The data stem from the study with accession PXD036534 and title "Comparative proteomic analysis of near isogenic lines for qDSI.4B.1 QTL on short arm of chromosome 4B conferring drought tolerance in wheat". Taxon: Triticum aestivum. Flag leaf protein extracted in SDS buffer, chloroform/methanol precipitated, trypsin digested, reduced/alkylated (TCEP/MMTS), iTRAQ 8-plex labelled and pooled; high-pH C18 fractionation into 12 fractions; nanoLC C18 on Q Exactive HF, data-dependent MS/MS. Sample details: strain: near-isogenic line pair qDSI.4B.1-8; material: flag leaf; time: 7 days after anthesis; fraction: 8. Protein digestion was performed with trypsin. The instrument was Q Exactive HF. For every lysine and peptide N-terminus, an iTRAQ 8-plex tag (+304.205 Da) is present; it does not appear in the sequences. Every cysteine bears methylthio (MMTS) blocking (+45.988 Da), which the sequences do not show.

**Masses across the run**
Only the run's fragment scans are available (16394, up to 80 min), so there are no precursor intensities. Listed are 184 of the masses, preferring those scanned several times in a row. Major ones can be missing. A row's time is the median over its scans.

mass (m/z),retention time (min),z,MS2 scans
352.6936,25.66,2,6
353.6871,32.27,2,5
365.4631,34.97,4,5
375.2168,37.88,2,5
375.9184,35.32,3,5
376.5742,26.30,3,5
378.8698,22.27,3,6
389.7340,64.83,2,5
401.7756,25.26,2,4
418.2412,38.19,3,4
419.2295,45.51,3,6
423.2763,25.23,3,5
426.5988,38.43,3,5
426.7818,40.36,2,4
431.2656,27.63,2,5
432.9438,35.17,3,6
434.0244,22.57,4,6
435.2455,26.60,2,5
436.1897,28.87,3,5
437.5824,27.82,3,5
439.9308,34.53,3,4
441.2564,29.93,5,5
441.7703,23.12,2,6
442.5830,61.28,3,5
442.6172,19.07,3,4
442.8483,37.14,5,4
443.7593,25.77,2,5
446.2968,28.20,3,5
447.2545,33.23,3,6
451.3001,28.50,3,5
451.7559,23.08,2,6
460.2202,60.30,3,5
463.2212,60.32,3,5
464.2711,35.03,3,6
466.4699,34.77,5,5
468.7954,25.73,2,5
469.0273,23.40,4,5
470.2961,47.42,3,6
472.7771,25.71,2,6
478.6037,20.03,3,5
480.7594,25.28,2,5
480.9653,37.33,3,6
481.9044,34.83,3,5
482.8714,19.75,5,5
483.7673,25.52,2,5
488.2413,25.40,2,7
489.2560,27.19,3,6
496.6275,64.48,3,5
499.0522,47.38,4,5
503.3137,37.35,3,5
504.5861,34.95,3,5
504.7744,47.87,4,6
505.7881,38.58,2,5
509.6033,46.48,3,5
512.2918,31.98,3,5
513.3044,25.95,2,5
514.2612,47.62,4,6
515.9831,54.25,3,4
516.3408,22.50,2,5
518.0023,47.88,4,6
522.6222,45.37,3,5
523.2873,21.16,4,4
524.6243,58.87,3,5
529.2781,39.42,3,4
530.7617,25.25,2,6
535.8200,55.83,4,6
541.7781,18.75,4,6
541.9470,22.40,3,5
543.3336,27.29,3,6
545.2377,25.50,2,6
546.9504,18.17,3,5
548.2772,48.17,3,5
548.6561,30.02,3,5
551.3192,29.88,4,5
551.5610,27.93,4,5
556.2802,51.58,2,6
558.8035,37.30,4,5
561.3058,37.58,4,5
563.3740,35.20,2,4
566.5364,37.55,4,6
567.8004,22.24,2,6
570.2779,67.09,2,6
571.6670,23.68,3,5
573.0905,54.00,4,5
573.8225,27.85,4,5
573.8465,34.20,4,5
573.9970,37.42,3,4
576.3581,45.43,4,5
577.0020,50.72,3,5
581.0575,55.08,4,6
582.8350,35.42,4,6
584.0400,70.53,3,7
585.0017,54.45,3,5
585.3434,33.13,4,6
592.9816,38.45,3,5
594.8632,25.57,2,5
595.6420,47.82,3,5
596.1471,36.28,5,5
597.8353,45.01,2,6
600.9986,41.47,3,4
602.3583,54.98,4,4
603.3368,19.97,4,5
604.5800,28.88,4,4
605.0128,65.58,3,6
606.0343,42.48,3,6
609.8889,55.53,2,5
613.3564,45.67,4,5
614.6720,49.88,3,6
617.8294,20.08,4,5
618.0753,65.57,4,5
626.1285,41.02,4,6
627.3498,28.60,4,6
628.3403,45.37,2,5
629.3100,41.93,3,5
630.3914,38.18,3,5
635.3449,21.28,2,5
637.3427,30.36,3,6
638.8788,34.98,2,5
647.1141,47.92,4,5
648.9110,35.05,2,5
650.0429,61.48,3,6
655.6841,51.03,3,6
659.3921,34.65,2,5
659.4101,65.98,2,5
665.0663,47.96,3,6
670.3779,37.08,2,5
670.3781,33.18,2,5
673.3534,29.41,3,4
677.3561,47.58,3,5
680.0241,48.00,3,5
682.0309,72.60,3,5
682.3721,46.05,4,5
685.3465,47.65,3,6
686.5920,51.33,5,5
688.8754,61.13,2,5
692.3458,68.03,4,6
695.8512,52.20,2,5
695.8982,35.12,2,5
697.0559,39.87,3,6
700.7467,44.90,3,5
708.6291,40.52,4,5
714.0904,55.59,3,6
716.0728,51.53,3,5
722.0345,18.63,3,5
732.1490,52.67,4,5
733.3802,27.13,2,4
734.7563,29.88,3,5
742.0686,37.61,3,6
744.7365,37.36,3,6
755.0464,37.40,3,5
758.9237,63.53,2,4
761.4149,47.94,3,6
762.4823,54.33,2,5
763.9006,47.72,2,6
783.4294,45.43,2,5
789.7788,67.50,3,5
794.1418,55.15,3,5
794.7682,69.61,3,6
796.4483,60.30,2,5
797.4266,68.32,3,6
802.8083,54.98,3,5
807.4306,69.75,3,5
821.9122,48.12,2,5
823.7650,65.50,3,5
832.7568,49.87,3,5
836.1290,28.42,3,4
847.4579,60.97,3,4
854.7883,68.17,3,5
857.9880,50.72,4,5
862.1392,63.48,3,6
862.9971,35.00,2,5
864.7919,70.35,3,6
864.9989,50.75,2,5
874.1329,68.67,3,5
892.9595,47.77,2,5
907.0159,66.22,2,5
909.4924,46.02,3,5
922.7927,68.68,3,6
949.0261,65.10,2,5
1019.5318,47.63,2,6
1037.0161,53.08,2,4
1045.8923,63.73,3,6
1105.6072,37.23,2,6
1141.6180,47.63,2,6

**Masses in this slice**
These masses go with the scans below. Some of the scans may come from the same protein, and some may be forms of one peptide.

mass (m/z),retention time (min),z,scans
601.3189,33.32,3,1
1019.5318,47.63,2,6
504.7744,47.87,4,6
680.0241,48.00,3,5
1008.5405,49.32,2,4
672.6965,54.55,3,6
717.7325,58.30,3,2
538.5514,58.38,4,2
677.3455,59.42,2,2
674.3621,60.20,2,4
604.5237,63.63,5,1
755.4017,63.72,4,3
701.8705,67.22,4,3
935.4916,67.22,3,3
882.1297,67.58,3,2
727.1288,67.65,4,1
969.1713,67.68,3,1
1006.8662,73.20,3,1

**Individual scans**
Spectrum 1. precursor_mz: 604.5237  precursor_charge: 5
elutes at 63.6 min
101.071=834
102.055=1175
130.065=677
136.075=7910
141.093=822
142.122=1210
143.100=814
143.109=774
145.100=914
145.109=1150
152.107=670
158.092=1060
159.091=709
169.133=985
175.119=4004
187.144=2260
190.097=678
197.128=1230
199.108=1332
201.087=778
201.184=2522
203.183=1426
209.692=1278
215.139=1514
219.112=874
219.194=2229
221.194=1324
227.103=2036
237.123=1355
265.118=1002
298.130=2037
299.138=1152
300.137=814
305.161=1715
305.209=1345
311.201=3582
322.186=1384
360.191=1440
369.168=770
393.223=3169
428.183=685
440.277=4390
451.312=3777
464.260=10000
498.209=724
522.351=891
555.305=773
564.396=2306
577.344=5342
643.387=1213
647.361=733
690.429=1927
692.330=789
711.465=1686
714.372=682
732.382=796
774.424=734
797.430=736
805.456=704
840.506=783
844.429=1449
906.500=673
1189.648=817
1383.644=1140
Match: LTYYTPEYETKDTDILAAFR, 90%
Protein: Ribulose bisphosphate carboxylase large chain (rbcL, P11383)
Labelled peaks:
102.06,imm E
136.08,imm Y
158.09,y1-NH3
175.12,y1
305.16,y2-NH3
305.21,cleaved tag
322.19,y2
393.22,y3
428.18,internal TYY
464.26,y4
577.34,y5
690.43,y6
805.46,y7
906.50,y8

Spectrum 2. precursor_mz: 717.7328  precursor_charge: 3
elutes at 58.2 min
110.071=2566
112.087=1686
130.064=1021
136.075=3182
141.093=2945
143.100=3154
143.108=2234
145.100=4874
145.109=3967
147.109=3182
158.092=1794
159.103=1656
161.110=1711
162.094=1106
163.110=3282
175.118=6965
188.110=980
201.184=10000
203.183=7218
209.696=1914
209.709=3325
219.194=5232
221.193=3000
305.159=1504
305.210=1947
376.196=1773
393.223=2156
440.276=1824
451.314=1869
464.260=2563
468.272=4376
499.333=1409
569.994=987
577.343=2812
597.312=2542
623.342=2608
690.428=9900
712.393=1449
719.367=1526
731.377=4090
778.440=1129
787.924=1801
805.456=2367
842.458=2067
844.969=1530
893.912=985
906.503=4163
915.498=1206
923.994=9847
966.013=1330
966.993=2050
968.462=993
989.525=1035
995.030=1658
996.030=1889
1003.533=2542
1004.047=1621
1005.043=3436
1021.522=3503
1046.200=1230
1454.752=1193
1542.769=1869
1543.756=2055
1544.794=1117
Against scan 1, this peptide measures about 867.41 Da lighter. Recurring here: scan 1's y1, y3, y4, y5, y6, y7 and y8.
Match: YETKDTDILAAFR, 99%
Protein: Ribulose bisphosphate carboxylase large chain (rbcL, P11383)
Labelled peaks:
112.09,imm R-NH3
136.08,imm Y
158.09,y1-NH3
175.12,y1
305.16,y2-NH3
305.21,cleaved tag
376.20,y3-NH3
393.22,y3
440.28,a1
464.26,y4
468.27,b1
577.34,y5
597.31,b2
623.34,b5++
690.43,y6
731.38,b7++
787.92,b8++
805.46,y7
842.46,y12++
906.50,y8
915.50,b11++
1003.53,y9-H2O
1021.52,y9

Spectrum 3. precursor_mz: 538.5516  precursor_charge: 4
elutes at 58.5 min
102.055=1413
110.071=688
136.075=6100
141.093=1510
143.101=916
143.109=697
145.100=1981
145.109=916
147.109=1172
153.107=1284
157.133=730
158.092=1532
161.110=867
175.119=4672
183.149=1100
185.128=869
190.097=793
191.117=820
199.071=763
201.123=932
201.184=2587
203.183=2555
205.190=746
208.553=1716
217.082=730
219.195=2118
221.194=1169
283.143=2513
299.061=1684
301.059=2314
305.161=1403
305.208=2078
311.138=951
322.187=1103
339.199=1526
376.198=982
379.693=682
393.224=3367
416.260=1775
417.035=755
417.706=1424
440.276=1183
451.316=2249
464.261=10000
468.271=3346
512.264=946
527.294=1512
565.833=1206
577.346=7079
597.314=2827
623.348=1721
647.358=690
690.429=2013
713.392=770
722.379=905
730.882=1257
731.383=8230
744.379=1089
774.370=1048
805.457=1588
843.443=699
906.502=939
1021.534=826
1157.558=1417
Same neutral mass as scan 2, in a different charge state and at about the same time. Shared peaks include that scan's y1, y3, y4, y5, y6, y7, y8 and y9.
Match: YETKDTDILAAFR, 99%
Protein: Ribulose bisphosphate carboxylase large chain (rbcL, P11383)
Labelled peaks:
102.06,imm E
136.08,imm Y
157.13,internal LA-CO
158.09,y1-NH3
175.12,y1
185.13,internal LA
199.07,internal DT-H2O
217.08,internal DT
305.16,y2-NH3
322.19,y2
376.20,y3-NH3
393.22,y3
440.28,a1
464.26,y4
468.27,b1
565.83,b4++
577.35,y5
597.31,b2
623.35,b5++
690.43,y6
722.38,b7-H2O++
731.38,b7++
805.46,y7
906.50,y8
1021.53,y9

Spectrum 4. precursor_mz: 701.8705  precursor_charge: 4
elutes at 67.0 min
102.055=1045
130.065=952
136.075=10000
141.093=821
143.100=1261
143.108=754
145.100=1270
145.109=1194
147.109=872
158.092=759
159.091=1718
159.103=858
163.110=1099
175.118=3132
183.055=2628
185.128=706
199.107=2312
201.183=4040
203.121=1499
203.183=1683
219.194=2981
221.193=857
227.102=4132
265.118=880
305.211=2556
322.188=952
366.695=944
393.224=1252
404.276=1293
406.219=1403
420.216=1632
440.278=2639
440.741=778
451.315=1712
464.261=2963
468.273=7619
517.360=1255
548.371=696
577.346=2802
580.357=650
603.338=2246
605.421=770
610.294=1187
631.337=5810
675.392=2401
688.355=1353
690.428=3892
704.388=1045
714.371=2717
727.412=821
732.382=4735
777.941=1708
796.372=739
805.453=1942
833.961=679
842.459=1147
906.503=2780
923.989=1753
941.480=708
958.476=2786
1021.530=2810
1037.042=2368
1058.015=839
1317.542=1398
Against scan 1, this peptide measures about 214.13 Da lighter. Recurring here: that scan's y1, y2, y3, y4, y5, y6, y7 and y8.
Match: YYTPEYETKDTDILAAFR, 99%
Protein: Ribulose bisphosphate carboxylase large chain (rbcL, P11383)
Labelled peaks:
102.06,imm E
136.08,imm Y
158.09,y1-NH3
175.12,y1
185.13,internal LA
199.11,internal TP
227.10,internal PE
265.12,internal YT
305.21,cleaved tag
322.19,y2
393.22,y3
440.28,a1
464.26,y4
468.27,b1
577.35,y5
603.34,a2
631.34,b2
690.43,y6
704.39,a3
714.37,b3-H2O
727.41,y10++
732.38,b3
777.94,y11++
805.45,y7
842.46,y12++
906.50,y8
923.99,y13++
941.48,b10-NH3++
958.48,b5
1021.53,y9
1037.04,y15++
1058.02,b12++

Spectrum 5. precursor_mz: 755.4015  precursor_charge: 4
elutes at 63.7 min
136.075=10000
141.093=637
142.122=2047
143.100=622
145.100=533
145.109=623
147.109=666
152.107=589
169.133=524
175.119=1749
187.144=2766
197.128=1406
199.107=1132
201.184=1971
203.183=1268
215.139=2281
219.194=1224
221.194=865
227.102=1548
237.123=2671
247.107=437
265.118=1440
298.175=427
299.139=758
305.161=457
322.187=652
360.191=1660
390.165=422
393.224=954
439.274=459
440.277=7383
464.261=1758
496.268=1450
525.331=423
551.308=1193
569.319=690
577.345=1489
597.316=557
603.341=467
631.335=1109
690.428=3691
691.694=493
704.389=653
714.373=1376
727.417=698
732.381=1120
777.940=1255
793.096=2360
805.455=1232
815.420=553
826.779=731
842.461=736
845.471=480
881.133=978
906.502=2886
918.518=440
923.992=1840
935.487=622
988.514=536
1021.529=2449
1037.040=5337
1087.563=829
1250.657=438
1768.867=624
The same neutral mass as scan 1, at another charge and at about the same time. Recurring here: scan 1's y1, y2, y3, y4, y5, y6, y7 and y8.
Match: LTYYTPEYETKDTDILAAFR, 99%
Protein: Ribulose bisphosphate carboxylase large chain (rbcL, P11383)
Labelled peaks:
136.08,imm Y
175.12,y1
199.11,internal TP
227.10,internal PE
237.12,internal TY-CO
247.11,internal TY-H2O
265.12,internal TY
305.16,y2-NH3
322.19,y2
390.17,internal PEY
393.22,y3
464.26,y4
577.35,y5
690.43,y6
691.69,y15+++
727.42,y10++
777.94,y11++
805.46,y7
842.46,y12++
845.47,b4
906.50,y8
923.99,y13++
988.51,y14++
1021.53,y9
1037.04,y15++
1087.56,y16++

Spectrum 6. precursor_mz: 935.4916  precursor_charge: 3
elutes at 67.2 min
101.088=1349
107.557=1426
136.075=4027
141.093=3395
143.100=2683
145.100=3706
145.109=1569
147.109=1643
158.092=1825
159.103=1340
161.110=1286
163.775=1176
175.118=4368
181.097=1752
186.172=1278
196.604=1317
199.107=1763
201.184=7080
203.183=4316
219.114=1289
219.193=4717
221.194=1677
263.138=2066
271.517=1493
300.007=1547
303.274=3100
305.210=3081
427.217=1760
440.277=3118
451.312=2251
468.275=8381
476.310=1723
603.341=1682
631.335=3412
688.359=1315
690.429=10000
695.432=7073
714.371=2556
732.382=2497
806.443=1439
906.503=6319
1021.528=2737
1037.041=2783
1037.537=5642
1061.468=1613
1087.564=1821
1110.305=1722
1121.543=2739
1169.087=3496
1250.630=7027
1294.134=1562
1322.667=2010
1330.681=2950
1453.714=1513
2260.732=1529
The same neutral mass as scan 4, at another charge and at about the same time. Shared peaks include that scan's b1, b2, b3, y1, y6, y8, y9 and y15++.
Match: YYTPEYETKDTDILAAFR, 90%
Protein: Ribulose bisphosphate carboxylase large chain (rbcL, P11383)
Labelled peaks:
136.08,imm Y
158.09,y1-NH3
175.12,y1
305.21,cleaved tag
440.28,a1
468.28,b1
603.34,a2
631.34,b2
690.43,y6
714.37,b3-H2O
732.38,b3
906.50,y8
1021.53,y9
1037.04,y15++
1037.54,y15++ isotope
1087.56,y16++
1121.54,b6
1169.09,y17++

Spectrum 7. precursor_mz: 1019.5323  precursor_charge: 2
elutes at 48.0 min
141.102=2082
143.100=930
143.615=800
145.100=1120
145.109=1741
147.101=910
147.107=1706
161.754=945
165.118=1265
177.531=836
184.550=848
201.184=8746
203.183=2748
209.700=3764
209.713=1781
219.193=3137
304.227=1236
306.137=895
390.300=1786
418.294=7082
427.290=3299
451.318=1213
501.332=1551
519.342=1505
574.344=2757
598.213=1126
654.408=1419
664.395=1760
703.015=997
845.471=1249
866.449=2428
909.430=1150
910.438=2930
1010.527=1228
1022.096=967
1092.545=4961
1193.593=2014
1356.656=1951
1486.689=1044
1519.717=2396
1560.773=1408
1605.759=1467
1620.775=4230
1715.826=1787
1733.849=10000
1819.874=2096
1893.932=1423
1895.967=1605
Match: LTYYTPEYETK, carrying a sodium ion in place of a proton (+21.982 Da) at an undetermined site, 90%
Protein: Ribulose bisphosphate carboxylase large chain (rbcL, P11383)
Labelled peaks:
390.30,a1
418.29,b1
451.32,y1
501.33,b2-H2O
519.34,b2
654.41,a3
664.40,b3-H2O
845.47,b4
866.45,y4
1010.53,precursor-H2O++
1092.55,y6
1193.59,y7
1356.66,y8
1486.69,b9
1519.72,y9
1620.78,y10

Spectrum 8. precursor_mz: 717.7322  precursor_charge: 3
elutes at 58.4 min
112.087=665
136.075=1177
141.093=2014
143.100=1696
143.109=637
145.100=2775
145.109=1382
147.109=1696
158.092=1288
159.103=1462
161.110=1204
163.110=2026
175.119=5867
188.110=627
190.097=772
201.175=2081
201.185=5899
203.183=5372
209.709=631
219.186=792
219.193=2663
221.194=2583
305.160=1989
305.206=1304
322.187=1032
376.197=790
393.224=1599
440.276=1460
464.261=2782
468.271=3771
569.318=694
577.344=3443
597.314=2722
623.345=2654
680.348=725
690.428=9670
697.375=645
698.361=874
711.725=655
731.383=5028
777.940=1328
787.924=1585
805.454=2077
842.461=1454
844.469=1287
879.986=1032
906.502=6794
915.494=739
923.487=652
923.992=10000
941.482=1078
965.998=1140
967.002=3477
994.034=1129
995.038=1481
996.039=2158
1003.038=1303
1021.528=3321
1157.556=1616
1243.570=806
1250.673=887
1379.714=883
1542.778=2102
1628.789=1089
Same precursor as scan 2 and at about the same time. The peaks in common include that scan's y3, y4, y5, y6, y7, y8, y9 and y12++.
Match: YETKDTDILAAFR, 99%
Protein: Ribulose bisphosphate carboxylase large chain (rbcL, P11383)
Labelled peaks:
112.09,imm R-NH3
136.08,imm Y
158.09,y1-NH3
175.12,y1
305.16,y2-NH3
322.19,y2
376.20,y3-NH3
393.22,y3
440.28,a1
464.26,y4
468.27,b1
569.32,a2
577.34,y5
597.31,b2
623.35,b5++
680.35,b3-H2O
690.43,y6
698.36,b3
711.73,precursor-H2O+++
731.38,b7++
777.94,y11++
787.92,b8++
805.45,y7
842.46,y12++
844.47,b9++
879.99,b10++
906.50,y8
1021.53,y9

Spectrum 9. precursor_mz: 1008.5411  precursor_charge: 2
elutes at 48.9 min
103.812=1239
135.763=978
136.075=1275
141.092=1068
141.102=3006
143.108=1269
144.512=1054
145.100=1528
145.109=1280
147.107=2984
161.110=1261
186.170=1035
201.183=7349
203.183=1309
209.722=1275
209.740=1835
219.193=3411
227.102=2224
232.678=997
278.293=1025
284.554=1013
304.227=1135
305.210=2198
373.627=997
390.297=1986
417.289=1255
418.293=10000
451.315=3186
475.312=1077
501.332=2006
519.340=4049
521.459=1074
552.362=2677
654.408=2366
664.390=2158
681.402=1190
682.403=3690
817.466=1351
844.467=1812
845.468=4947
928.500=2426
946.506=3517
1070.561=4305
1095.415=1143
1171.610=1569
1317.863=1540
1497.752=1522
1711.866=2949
Relative to scan 7, this peptide measures about 21.98 Da lighter. Recurring here: that scan's b1, b2, b4 and y1. Moved by the same mass: that scan's y4 to 844.47, y6 to 1070.56, y7 to 1171.61.
Match: LTYYTPEYETK, 99%
Protein: Ribulose bisphosphate carboxylase large chain (rbcL, P11383)
Labelled peaks:
136.08,imm Y
227.10,internal PE
305.21,cleaved tag
390.30,a1
418.29,b1
451.32,y1
501.33,b2-H2O
519.34,b2
552.36,y2
654.41,a3
664.39,b3-H2O
681.40,y3
682.40,b3
817.47,a4
844.47,y4
845.47,b4
928.50,b5-H2O
946.51,b5
1070.56,y6
1171.61,y7

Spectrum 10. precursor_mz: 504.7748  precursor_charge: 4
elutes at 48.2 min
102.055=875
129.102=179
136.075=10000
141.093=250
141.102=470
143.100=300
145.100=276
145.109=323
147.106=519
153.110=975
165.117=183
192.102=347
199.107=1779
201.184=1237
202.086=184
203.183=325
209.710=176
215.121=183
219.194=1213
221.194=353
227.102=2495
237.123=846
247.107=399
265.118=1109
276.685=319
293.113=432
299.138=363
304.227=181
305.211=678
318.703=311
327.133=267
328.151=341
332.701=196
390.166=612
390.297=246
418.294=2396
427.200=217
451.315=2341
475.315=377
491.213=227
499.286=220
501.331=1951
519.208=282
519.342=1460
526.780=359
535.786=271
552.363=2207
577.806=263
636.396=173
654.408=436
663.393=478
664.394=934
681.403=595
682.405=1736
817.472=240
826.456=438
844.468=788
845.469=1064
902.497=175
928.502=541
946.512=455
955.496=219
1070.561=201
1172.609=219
The same neutral mass as scan 9, in a different charge state. Recurring here: scan 9's b3, b4, b5, y1, y2, y3, y4 and y6.
Match: LTYYTPEYETK, 99%
Protein: Ribulose bisphosphate carboxylase large chain (rbcL, P11383)
Labelled peaks:
102.06,imm E
136.08,imm Y
199.11,internal TP
227.10,internal PE
237.12,internal TY-CO
247.11,internal TY-H2O
265.12,internal TY
276.69,y2++
293.11,internal EY
299.14,internal YY-CO
305.21,cleaved tag
327.13,internal YY
328.15,internal TPE
390.17,internal PEY
390.30,a1
418.29,b1
451.32,y1
491.21,internal YTPE
501.33,b2-H2O
519.21,internal PEYE
519.34,b2
526.78,y6-H2O++
535.79,y6++
552.36,y2
654.41,a3
663.39,y3-H2O
664.39,b3-H2O
681.40,y3
682.41,b3
817.47,a4
826.46,y4-H2O
844.47,y4
845.47,b4
928.50,b5-H2O
946.51,b5
955.50,y5-H2O
1070.56,y6
1172.61,b7

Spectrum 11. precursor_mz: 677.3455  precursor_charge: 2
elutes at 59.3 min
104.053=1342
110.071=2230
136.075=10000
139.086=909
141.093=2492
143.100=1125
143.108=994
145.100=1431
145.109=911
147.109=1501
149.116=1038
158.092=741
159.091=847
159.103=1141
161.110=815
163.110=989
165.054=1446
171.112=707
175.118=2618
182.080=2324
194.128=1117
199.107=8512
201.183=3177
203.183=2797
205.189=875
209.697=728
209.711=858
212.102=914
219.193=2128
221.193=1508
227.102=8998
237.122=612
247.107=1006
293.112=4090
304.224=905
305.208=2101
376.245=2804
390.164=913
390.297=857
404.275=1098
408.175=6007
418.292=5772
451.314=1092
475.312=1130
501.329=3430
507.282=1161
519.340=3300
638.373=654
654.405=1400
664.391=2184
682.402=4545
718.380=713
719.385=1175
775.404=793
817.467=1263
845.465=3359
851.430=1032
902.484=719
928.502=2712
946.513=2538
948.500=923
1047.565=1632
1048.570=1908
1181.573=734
Compared with scan 9, the neutral mass is about 662.39 Da lighter. Shared peaks include that scan's b1, b2, b3, b4 and b5. Moved by the same mass: that scan's y4 to 182.08 (y1 here), y6 to 408.18 (y3 here).
Match: LTYYTPEY, 99%
Protein: Ribulose bisphosphate carboxylase large chain (rbcL, P11383)
Labelled peaks:
136.08,imm Y
171.11,internal TP-CO
182.08,y1
199.11,internal TP
227.10,internal PE
293.11,y2-H2O
305.21,cleaved tag
390.16,y3-H2O
390.30,a1
408.18,y3
418.29,b1
501.33,b2-H2O
519.34,b2
654.41,a3
664.39,b3-H2O
682.40,b3
817.47,a4
845.47,b4
928.50,b5-H2O
946.51,b5

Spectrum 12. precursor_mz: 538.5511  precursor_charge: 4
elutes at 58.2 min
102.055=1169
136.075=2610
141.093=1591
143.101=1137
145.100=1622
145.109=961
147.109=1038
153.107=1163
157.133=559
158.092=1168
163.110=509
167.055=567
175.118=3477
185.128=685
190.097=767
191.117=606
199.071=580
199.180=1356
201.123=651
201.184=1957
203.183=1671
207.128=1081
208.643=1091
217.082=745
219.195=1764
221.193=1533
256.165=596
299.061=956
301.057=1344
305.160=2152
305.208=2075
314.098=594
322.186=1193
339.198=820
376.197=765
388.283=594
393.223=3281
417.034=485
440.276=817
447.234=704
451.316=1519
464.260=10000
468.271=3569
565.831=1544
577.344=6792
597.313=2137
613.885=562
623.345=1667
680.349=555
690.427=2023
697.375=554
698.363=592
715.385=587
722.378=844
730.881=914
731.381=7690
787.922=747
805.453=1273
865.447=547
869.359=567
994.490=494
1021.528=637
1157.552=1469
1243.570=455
Same neutral mass as scan 8, at another charge and at about the same time. The peaks in common include that scan's y1, y2, y3, y4, y5, y6, y7 and y9.
Match: YETKDTDILAAFR, 99%
Protein: Ribulose bisphosphate carboxylase large chain (rbcL, P11383)
Labelled peaks:
102.06,imm E
136.08,imm Y
157.13,internal LA-CO
158.09,y1-NH3
175.12,y1
185.13,internal LA
199.07,internal DT-H2O
217.08,internal DT
256.17,internal LAA
305.16,y2-NH3
322.19,y2
376.20,y3-NH3
393.22,y3
440.28,a1
447.23,y4-NH3
464.26,y4
468.27,b1
565.83,b4++
577.34,y5
597.31,b2
623.35,b5++
680.35,b3-H2O
690.43,y6
698.36,b3
722.38,b7-H2O++
731.38,b7++
787.92,b8++
805.45,y7
1021.53,y9

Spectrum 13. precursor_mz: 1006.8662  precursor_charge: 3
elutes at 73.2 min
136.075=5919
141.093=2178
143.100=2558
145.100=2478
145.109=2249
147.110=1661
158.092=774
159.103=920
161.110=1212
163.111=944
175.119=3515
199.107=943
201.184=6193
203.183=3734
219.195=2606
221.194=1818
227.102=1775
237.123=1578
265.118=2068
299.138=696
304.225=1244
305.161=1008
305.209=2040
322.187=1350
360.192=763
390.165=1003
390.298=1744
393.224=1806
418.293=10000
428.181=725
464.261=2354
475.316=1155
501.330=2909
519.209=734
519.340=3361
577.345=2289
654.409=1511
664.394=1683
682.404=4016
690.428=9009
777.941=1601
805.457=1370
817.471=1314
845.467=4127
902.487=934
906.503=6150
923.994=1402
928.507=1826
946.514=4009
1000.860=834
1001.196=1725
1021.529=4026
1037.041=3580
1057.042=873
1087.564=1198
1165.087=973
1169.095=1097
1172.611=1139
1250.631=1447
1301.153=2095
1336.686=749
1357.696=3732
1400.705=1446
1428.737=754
The same neutral mass as scan 5, in a different charge state, but 9 min later. Shared peaks include scan 5's y6, y7, y8, y9, y11++, y13++, y15++ and y16++.
Match: LTYYTPEYETKDTDILAAFR, 99%
Protein: Ribulose bisphosphate carboxylase large chain (rbcL, P11383)
Labelled peaks:
136.08,imm Y
158.09,y1-NH3
175.12,y1
199.11,internal TP
227.10,internal PE
237.12,internal TY-CO
265.12,internal TY
305.16,y2-NH3
322.19,y2
390.17,internal PEY
390.30,a1
393.22,y3
418.29,b1
428.18,internal TYY
464.26,y4
501.33,b2-H2O
519.21,internal PEYE
519.34,b2
577.35,y5
654.41,a3
664.39,b3-H2O
682.40,b3
690.43,y6
777.94,y11++
805.46,y7
817.47,a4
845.47,b4
906.50,y8
923.99,y13++
928.51,b5-H2O
946.51,b5
1000.86,precursor-H2O+++
1001.20,precursor-NH3+++
1021.53,y9
1037.04,y15++
1057.04,b12++
1087.56,y16++
1165.09,b14++
1169.10,y17++
1172.61,b7
1250.63,y18++
1301.15,y19++

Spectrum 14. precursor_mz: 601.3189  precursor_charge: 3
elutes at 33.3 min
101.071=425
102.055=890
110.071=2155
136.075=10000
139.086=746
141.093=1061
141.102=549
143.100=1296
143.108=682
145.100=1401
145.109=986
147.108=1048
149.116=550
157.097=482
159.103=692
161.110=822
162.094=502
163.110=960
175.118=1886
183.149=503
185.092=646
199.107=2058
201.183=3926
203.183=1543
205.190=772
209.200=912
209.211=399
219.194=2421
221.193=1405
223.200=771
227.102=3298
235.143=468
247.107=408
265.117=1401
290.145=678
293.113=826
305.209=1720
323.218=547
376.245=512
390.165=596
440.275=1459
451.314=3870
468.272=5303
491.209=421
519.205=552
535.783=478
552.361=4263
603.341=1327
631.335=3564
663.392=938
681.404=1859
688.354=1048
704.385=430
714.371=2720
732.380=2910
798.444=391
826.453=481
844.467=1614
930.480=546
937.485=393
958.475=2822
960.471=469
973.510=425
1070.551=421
Relative to scan 9, the neutral mass is about 214.13 Da lighter. The peaks in common include that scan's y1, y2, y3, y4 and y6. Shifted by that mass: that scan's b3 to 468.27 (b1 here), b4 to 631.34 (b2 here), b5 to 732.38 (b3 here).
Match: YYTPEYETK, 99%
Protein: Ribulose bisphosphate carboxylase large chain (rbcL, P11383)
Labelled peaks:
102.06,imm E
136.08,imm Y
199.11,internal TP
227.10,internal PE
247.11,internal YT-H2O
265.12,internal YT
293.11,internal EY
305.21,cleaved tag
390.17,internal PEY
440.28,a1
451.31,y1
468.27,b1
491.21,internal YTPE
519.21,internal PEYE
535.78,y6++
552.36,y2
603.34,a2
631.34,b2
663.39,y3-H2O
681.40,y3
704.39,a3
714.37,b3-H2O
732.38,b3
826.45,y4-H2O
844.47,y4
930.48,a5
958.48,b5
973.51,y5
1070.55,y6

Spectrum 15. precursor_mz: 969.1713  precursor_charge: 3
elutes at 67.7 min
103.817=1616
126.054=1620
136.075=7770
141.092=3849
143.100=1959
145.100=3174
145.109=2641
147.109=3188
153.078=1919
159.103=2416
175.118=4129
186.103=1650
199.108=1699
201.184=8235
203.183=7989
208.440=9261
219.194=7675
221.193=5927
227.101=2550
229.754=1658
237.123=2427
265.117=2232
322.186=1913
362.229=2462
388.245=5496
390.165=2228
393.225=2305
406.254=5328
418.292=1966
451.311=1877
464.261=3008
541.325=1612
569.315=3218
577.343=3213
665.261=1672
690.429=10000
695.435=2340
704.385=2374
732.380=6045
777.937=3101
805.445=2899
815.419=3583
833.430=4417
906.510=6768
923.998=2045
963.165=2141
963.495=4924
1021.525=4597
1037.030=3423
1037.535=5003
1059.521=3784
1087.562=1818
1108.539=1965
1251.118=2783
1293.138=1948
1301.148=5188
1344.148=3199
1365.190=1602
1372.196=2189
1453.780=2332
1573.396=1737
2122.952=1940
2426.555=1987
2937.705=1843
Compared with scan 6, this peptide measures about 101.04 Da heavier. Shared peaks include that scan's y1, y6, y8, y9, y15++ and y16++. Shifted by that mass: scan 6's b1 to 569.32 (b2 here), b2 to 732.38 (b3 here), b3 to 833.43 (b4 here).
Match: TYYTPEYETKDTDILAAFR, 99%
Protein: Ribulose bisphosphate carboxylase large chain (rbcL, P11383)
Labelled peaks:
136.08,imm Y
175.12,y1
199.11,internal TP
227.10,internal PE
237.12,internal YT-CO
265.12,internal YT
322.19,y2
390.17,internal PEY
393.23,y3
406.25,b1
464.26,y4
541.33,a2
569.32,b2
577.34,y5
690.43,y6
704.39,a3
732.38,b3
777.94,y11++
805.45,y7
815.42,b4-H2O
833.43,b4
906.51,y8
924.00,y13++
963.17,precursor-H2O+++
963.50,precursor-NH3+++
1021.53,y9
1037.03,y15++
1037.54,y15++ isotope
1059.52,b6
1087.56,y16++
1108.54,b13++

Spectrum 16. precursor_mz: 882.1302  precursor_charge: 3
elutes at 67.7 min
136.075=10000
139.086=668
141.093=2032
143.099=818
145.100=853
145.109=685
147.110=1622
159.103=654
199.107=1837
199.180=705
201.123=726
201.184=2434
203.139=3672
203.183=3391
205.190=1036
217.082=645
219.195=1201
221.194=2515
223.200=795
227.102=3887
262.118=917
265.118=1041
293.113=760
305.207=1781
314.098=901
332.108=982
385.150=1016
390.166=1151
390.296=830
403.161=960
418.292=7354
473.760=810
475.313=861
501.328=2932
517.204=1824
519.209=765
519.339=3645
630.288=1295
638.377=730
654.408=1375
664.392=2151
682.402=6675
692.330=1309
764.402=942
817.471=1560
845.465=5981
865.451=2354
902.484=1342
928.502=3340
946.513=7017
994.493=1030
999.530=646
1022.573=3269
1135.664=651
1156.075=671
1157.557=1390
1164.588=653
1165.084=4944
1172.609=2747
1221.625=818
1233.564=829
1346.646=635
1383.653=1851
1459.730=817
Relative to scan 13, the neutral mass is about 374.21 Da lighter. Recurring here: scan 13's b1, b2, b3, b4, b5, b7 and b14++. Shifted by that mass: that scan's y5 to 203.14 (y2 here).
Match: LTYYTPEYETKDTDILA, 99%
Protein: Ribulose bisphosphate carboxylase large chain (rbcL, P11383)
Labelled peaks:
136.08,imm Y
199.11,internal TP
203.14,y2
217.08,internal DT
227.10,internal PE
265.12,internal TY
293.11,internal EY
314.10,internal DTD-H2O
332.11,internal DTD
390.17,internal PEY
390.30,a1
418.29,b1
501.33,b2-H2O
519.21,internal PEYE
519.34,b2
654.41,a3
664.39,b3-H2O
682.40,b3
764.40,internal KDTD
817.47,a4
845.47,b4
928.50,b5-H2O
946.51,b5
999.53,b11++
1156.08,b14-H2O++
1165.08,b14++
1172.61,b7
1221.63,b15++

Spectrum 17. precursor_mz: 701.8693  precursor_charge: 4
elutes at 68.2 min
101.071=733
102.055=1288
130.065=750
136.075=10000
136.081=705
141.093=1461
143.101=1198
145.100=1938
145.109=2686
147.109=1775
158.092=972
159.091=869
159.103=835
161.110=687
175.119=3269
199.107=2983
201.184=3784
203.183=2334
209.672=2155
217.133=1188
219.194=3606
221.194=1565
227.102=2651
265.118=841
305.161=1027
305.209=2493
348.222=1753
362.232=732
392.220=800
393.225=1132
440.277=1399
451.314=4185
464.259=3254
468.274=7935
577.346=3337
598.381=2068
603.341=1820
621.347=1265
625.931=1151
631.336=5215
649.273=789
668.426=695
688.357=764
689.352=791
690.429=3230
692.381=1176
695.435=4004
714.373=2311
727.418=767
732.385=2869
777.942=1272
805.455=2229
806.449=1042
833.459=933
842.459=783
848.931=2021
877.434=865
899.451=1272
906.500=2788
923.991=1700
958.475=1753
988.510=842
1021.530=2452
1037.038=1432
The same precursor as scan 4. Shared peaks include scan 4's y7, y8, y9, y10++, y11++, y12++, y13++ and y15++.
Match: YYTPEYETKDTDILAAFR, 99%
Protein: Ribulose bisphosphate carboxylase large chain (rbcL, P11383)
Labelled peaks:
102.06,imm E
136.08,imm Y
158.09,y1-NH3
175.12,y1
199.11,internal TP
227.10,internal PE
265.12,internal YT
305.16,y2-NH3
305.21,cleaved tag
393.23,y3
440.28,a1
464.26,y4
468.27,b1
577.35,y5
603.34,a2
631.34,b2
690.43,y6
714.37,b3-H2O
727.42,y10++
732.39,b3
777.94,y11++
805.46,y7
833.46,y12-H2O++
842.46,y12++
906.50,y8
923.99,y13++
958.48,b5
988.51,y14++
1021.53,y9
1037.04,y15++

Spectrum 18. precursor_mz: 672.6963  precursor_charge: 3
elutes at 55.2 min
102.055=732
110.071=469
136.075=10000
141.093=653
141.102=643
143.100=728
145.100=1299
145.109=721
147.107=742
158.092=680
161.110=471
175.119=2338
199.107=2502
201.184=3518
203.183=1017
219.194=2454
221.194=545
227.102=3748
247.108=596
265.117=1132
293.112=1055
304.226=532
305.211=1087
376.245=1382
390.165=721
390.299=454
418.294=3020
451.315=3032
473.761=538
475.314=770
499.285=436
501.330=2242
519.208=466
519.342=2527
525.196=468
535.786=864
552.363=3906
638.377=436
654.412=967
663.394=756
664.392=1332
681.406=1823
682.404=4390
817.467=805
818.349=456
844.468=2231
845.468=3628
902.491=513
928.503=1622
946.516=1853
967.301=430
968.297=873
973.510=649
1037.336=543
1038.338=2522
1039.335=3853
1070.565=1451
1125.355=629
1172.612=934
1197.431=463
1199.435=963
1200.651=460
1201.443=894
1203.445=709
Same neutral mass as scan 9, in a different charge state, but 6 min later. Shared peaks include scan 9's b3, b4, b5, y1, y2, y3, y4 and y6.
Match: LTYYTPEYETK, 99%
Protein: Ribulose bisphosphate carboxylase large chain (rbcL, P11383)
Labelled peaks:
102.06,imm E
136.08,imm Y
199.11,internal TP
227.10,internal PE
247.11,internal TY-H2O
265.12,internal TY
293.11,internal EY
305.21,cleaved tag
390.17,internal PEY
390.30,a1
418.29,b1
451.32,y1
501.33,b2-H2O
519.21,internal PEYE
519.34,b2
535.79,y6++
552.36,y2
654.41,a3
663.39,y3-H2O
664.39,b3-H2O
681.41,y3
682.40,b3
844.47,y4
845.47,b4
928.50,b5-H2O
946.52,b5
973.51,y5
1070.57,y6
1172.61,b7

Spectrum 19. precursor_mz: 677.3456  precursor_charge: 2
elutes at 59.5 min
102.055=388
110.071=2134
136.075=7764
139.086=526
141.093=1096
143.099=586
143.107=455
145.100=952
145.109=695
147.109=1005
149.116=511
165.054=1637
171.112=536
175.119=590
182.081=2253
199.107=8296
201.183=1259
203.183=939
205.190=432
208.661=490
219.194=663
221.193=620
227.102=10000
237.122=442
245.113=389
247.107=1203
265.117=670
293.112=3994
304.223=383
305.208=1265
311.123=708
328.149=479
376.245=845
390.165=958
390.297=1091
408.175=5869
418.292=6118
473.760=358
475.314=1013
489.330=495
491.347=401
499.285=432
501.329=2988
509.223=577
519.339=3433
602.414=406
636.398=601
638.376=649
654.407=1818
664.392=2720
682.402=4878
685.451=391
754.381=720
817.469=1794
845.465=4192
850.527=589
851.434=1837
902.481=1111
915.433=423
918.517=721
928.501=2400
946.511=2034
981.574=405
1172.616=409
The same precursor as scan 11 and at about the same time. The peaks in common include that scan's b1, b2, b3, b4, b5, y1 and y3.
Match: LTYYTPEY, 99%
Protein: Ribulose bisphosphate carboxylase large chain (rbcL, P11383)
Labelled peaks:
102.06,imm E
136.08,imm Y
171.11,internal TP-CO
182.08,y1
199.11,internal TP
227.10,internal PE
237.12,internal TY-CO
247.11,internal TY-H2O
265.12,internal TY
293.11,y2-H2O
311.12,y2
328.15,internal TPE
390.17,y3-H2O
390.30,a1
408.18,y3
418.29,b1
491.35,a2
501.33,b2-H2O
509.22,y4
519.34,b2
654.41,a3
664.39,b3-H2O
682.40,b3
817.47,a4
845.47,b4
918.52,a5
928.50,b5-H2O
946.51,b5
1172.62,b7

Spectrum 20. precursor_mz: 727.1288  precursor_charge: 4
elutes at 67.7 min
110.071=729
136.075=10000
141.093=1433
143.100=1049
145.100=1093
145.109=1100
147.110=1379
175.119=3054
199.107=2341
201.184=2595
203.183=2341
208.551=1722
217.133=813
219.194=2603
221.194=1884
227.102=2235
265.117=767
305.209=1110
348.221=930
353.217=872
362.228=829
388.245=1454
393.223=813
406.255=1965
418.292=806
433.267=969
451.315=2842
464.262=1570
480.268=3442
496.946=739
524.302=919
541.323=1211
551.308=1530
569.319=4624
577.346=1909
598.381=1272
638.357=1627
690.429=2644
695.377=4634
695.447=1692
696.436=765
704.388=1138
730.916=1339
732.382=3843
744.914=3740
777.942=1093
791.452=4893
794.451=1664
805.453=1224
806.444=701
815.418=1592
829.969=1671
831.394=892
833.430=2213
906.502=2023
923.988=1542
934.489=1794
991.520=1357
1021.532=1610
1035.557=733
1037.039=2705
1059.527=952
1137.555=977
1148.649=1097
The same neutral mass as scan 15, in a different charge state and at about the same time. Recurring here: that scan's y5, y6, y7, y8, y9, y11++, y13++ and y15++.
Match: TYYTPEYETKDTDILAAFR, 99%
Protein: Ribulose bisphosphate carboxylase large chain (rbcL, P11383)
Labelled peaks:
136.08,imm Y
175.12,y1
199.11,internal TP
227.10,internal PE
265.12,internal YT
305.21,cleaved tag
393.22,y3
406.26,b1
464.26,y4
541.32,a2
551.31,b2-H2O
569.32,b2
577.35,y5
690.43,y6
704.39,a3
732.38,b3
777.94,y11++
805.45,y7
815.42,b4-H2O
833.43,b4
906.50,y8
923.99,y13++
934.49,b10-NH3++
1021.53,y9
1037.04,y15++
1059.53,b6

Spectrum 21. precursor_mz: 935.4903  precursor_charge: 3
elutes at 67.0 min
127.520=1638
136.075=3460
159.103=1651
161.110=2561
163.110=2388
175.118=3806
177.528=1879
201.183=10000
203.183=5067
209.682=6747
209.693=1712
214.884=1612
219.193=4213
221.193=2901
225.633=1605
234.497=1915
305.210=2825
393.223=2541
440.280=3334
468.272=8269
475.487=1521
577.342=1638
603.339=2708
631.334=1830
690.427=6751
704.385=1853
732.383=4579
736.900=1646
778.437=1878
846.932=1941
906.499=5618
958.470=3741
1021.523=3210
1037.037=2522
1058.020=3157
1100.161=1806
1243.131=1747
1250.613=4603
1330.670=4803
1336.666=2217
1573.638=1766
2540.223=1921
Same neutral mass as scan 17, in a different charge state. Recurring here: scan 17's b5, y1, y3, y5, y6, y8, y9 and y15++.
Match: YYTPEYETKDTDILAAFR, 99%
Protein: Ribulose bisphosphate carboxylase large chain (rbcL, P11383)
Labelled peaks:
136.08,imm Y
175.12,y1
305.21,cleaved tag
393.22,y3
440.28,a1
468.27,b1
577.34,y5
603.34,a2
631.33,b2
690.43,y6
704.39,a3
732.38,b3
906.50,y8
958.47,b5
1021.52,y9
1037.04,y15++
1058.02,b12++

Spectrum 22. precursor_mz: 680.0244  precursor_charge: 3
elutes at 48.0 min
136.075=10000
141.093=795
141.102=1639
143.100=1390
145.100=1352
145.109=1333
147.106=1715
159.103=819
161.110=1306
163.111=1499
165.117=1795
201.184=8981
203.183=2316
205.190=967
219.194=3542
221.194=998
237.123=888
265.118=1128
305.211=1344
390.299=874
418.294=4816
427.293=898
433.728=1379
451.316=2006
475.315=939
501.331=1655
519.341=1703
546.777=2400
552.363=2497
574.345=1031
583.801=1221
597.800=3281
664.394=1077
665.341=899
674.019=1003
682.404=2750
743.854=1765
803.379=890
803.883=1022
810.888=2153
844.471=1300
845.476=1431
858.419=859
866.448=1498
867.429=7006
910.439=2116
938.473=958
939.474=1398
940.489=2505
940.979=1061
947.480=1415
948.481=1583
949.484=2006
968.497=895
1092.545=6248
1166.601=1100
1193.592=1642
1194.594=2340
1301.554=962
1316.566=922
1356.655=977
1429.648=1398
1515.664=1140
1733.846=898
Same neutral mass as scan 7, at another charge and at about the same time. The peaks in common include that scan's b1, b2, y1, y4, y6, y7 and y8.
Match: LTYYTPEYETK and a sodium ion in place of a proton (+21.982 Da), position not fixed by the fragments, 90%
Protein: Ribulose bisphosphate carboxylase large chain (rbcL, P11383)
Labelled peaks:
136.08,imm Y
305.21,cleaved tag
390.30,a1
418.29,b1
433.73,y4++
451.32,y1
501.33,b2-H2O
519.34,b2
546.78,y6++
552.36,y2
664.39,b3-H2O
674.02,precursor-H2O+++
682.40,b3
810.89,y10++
866.45,y4
1092.55,y6
1193.59,y7
1194.59,y7 isotope
1356.66,y8

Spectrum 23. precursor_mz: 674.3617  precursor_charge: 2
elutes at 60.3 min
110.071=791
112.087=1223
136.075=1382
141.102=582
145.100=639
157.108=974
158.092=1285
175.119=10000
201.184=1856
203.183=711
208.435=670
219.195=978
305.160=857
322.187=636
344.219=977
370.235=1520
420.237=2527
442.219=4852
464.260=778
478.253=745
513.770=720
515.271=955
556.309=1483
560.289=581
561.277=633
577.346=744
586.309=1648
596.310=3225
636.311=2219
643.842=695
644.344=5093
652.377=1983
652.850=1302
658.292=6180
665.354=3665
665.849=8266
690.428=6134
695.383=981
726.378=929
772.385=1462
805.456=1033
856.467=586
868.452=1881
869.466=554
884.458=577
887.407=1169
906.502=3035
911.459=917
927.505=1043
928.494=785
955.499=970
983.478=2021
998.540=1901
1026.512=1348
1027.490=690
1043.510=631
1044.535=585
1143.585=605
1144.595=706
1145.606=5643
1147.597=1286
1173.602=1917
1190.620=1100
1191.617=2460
Against scan 8, the neutral mass is about 803.47 Da lighter. Recurring here: scan 8's y1, y2, y4, y5, y6, y7 and y8.
Match: DTDILAAFR and a sodium ion in place of a proton (+21.982 Da), position not fixed by the fragments, 90%
Protein: Ribulose bisphosphate carboxylase large chain (rbcL, P11383)
Labelled peaks:
112.09,imm R-NH3
157.11,y1-H2O
158.09,y1-NH3
175.12,y1
305.16,y2-NH3
322.19,y2
442.22,b1
464.26,y4
515.27,a2
577.35,y5
658.29,b3
665.35,precursor-H2O++
665.85,precursor-NH3++
690.43,y6
805.46,y7
856.47,a5
884.46,b5
906.50,y8
927.51,a6
955.50,b6
1145.61,a8
1173.60,b8

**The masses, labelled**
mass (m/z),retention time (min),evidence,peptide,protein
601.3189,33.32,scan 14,YYTPEYETK,rbcL
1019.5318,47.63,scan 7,LTYYTPEYETK with a sodium ion in place of a proton (+21.982 Da) (unlocalised),rbcL
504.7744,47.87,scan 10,LTYYTPEYETK,rbcL
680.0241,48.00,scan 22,"LTYYTPEYETK and a sodium ion in place of a proton (+21.982 Da), position not fixed by the fragments",rbcL
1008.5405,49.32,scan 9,LTYYTPEYETK,rbcL
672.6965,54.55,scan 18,LTYYTPEYETK,rbcL
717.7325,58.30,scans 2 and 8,YETKDTDILAAFR,rbcL
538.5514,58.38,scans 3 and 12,YETKDTDILAAFR,rbcL
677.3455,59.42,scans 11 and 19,LTYYTPEY,rbcL
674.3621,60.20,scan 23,"DTDILAAFR, carrying a sodium ion in place of a proton (+21.982 Da) at an undetermined site",rbcL
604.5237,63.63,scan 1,LTYYTPEYETKDTDILAAFR,rbcL
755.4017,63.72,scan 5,LTYYTPEYETKDTDILAAFR,rbcL
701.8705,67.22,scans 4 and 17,YYTPEYETKDTDILAAFR,rbcL
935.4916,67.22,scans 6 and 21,YYTPEYETKDTDILAAFR,rbcL
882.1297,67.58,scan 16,LTYYTPEYETKDTDILA,rbcL
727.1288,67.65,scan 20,TYYTPEYETKDTDILAAFR,rbcL
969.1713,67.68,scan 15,TYYTPEYETKDTDILAAFR,rbcL
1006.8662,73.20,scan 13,LTYYTPEYETKDTDILAAFR,rbcL

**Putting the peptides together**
- Scans 1, 2, 3, 4, 5, 6, 7, 8, 9, 10, 11, 12, 13, 14, 15, 16, 17, 18, 19, 20, 21, 22 and 23: 9 peptides of Ribulose bisphosphate carboxylase large chain (rbcL, P11383). These scans cover residues 22-41 of its 477 residues.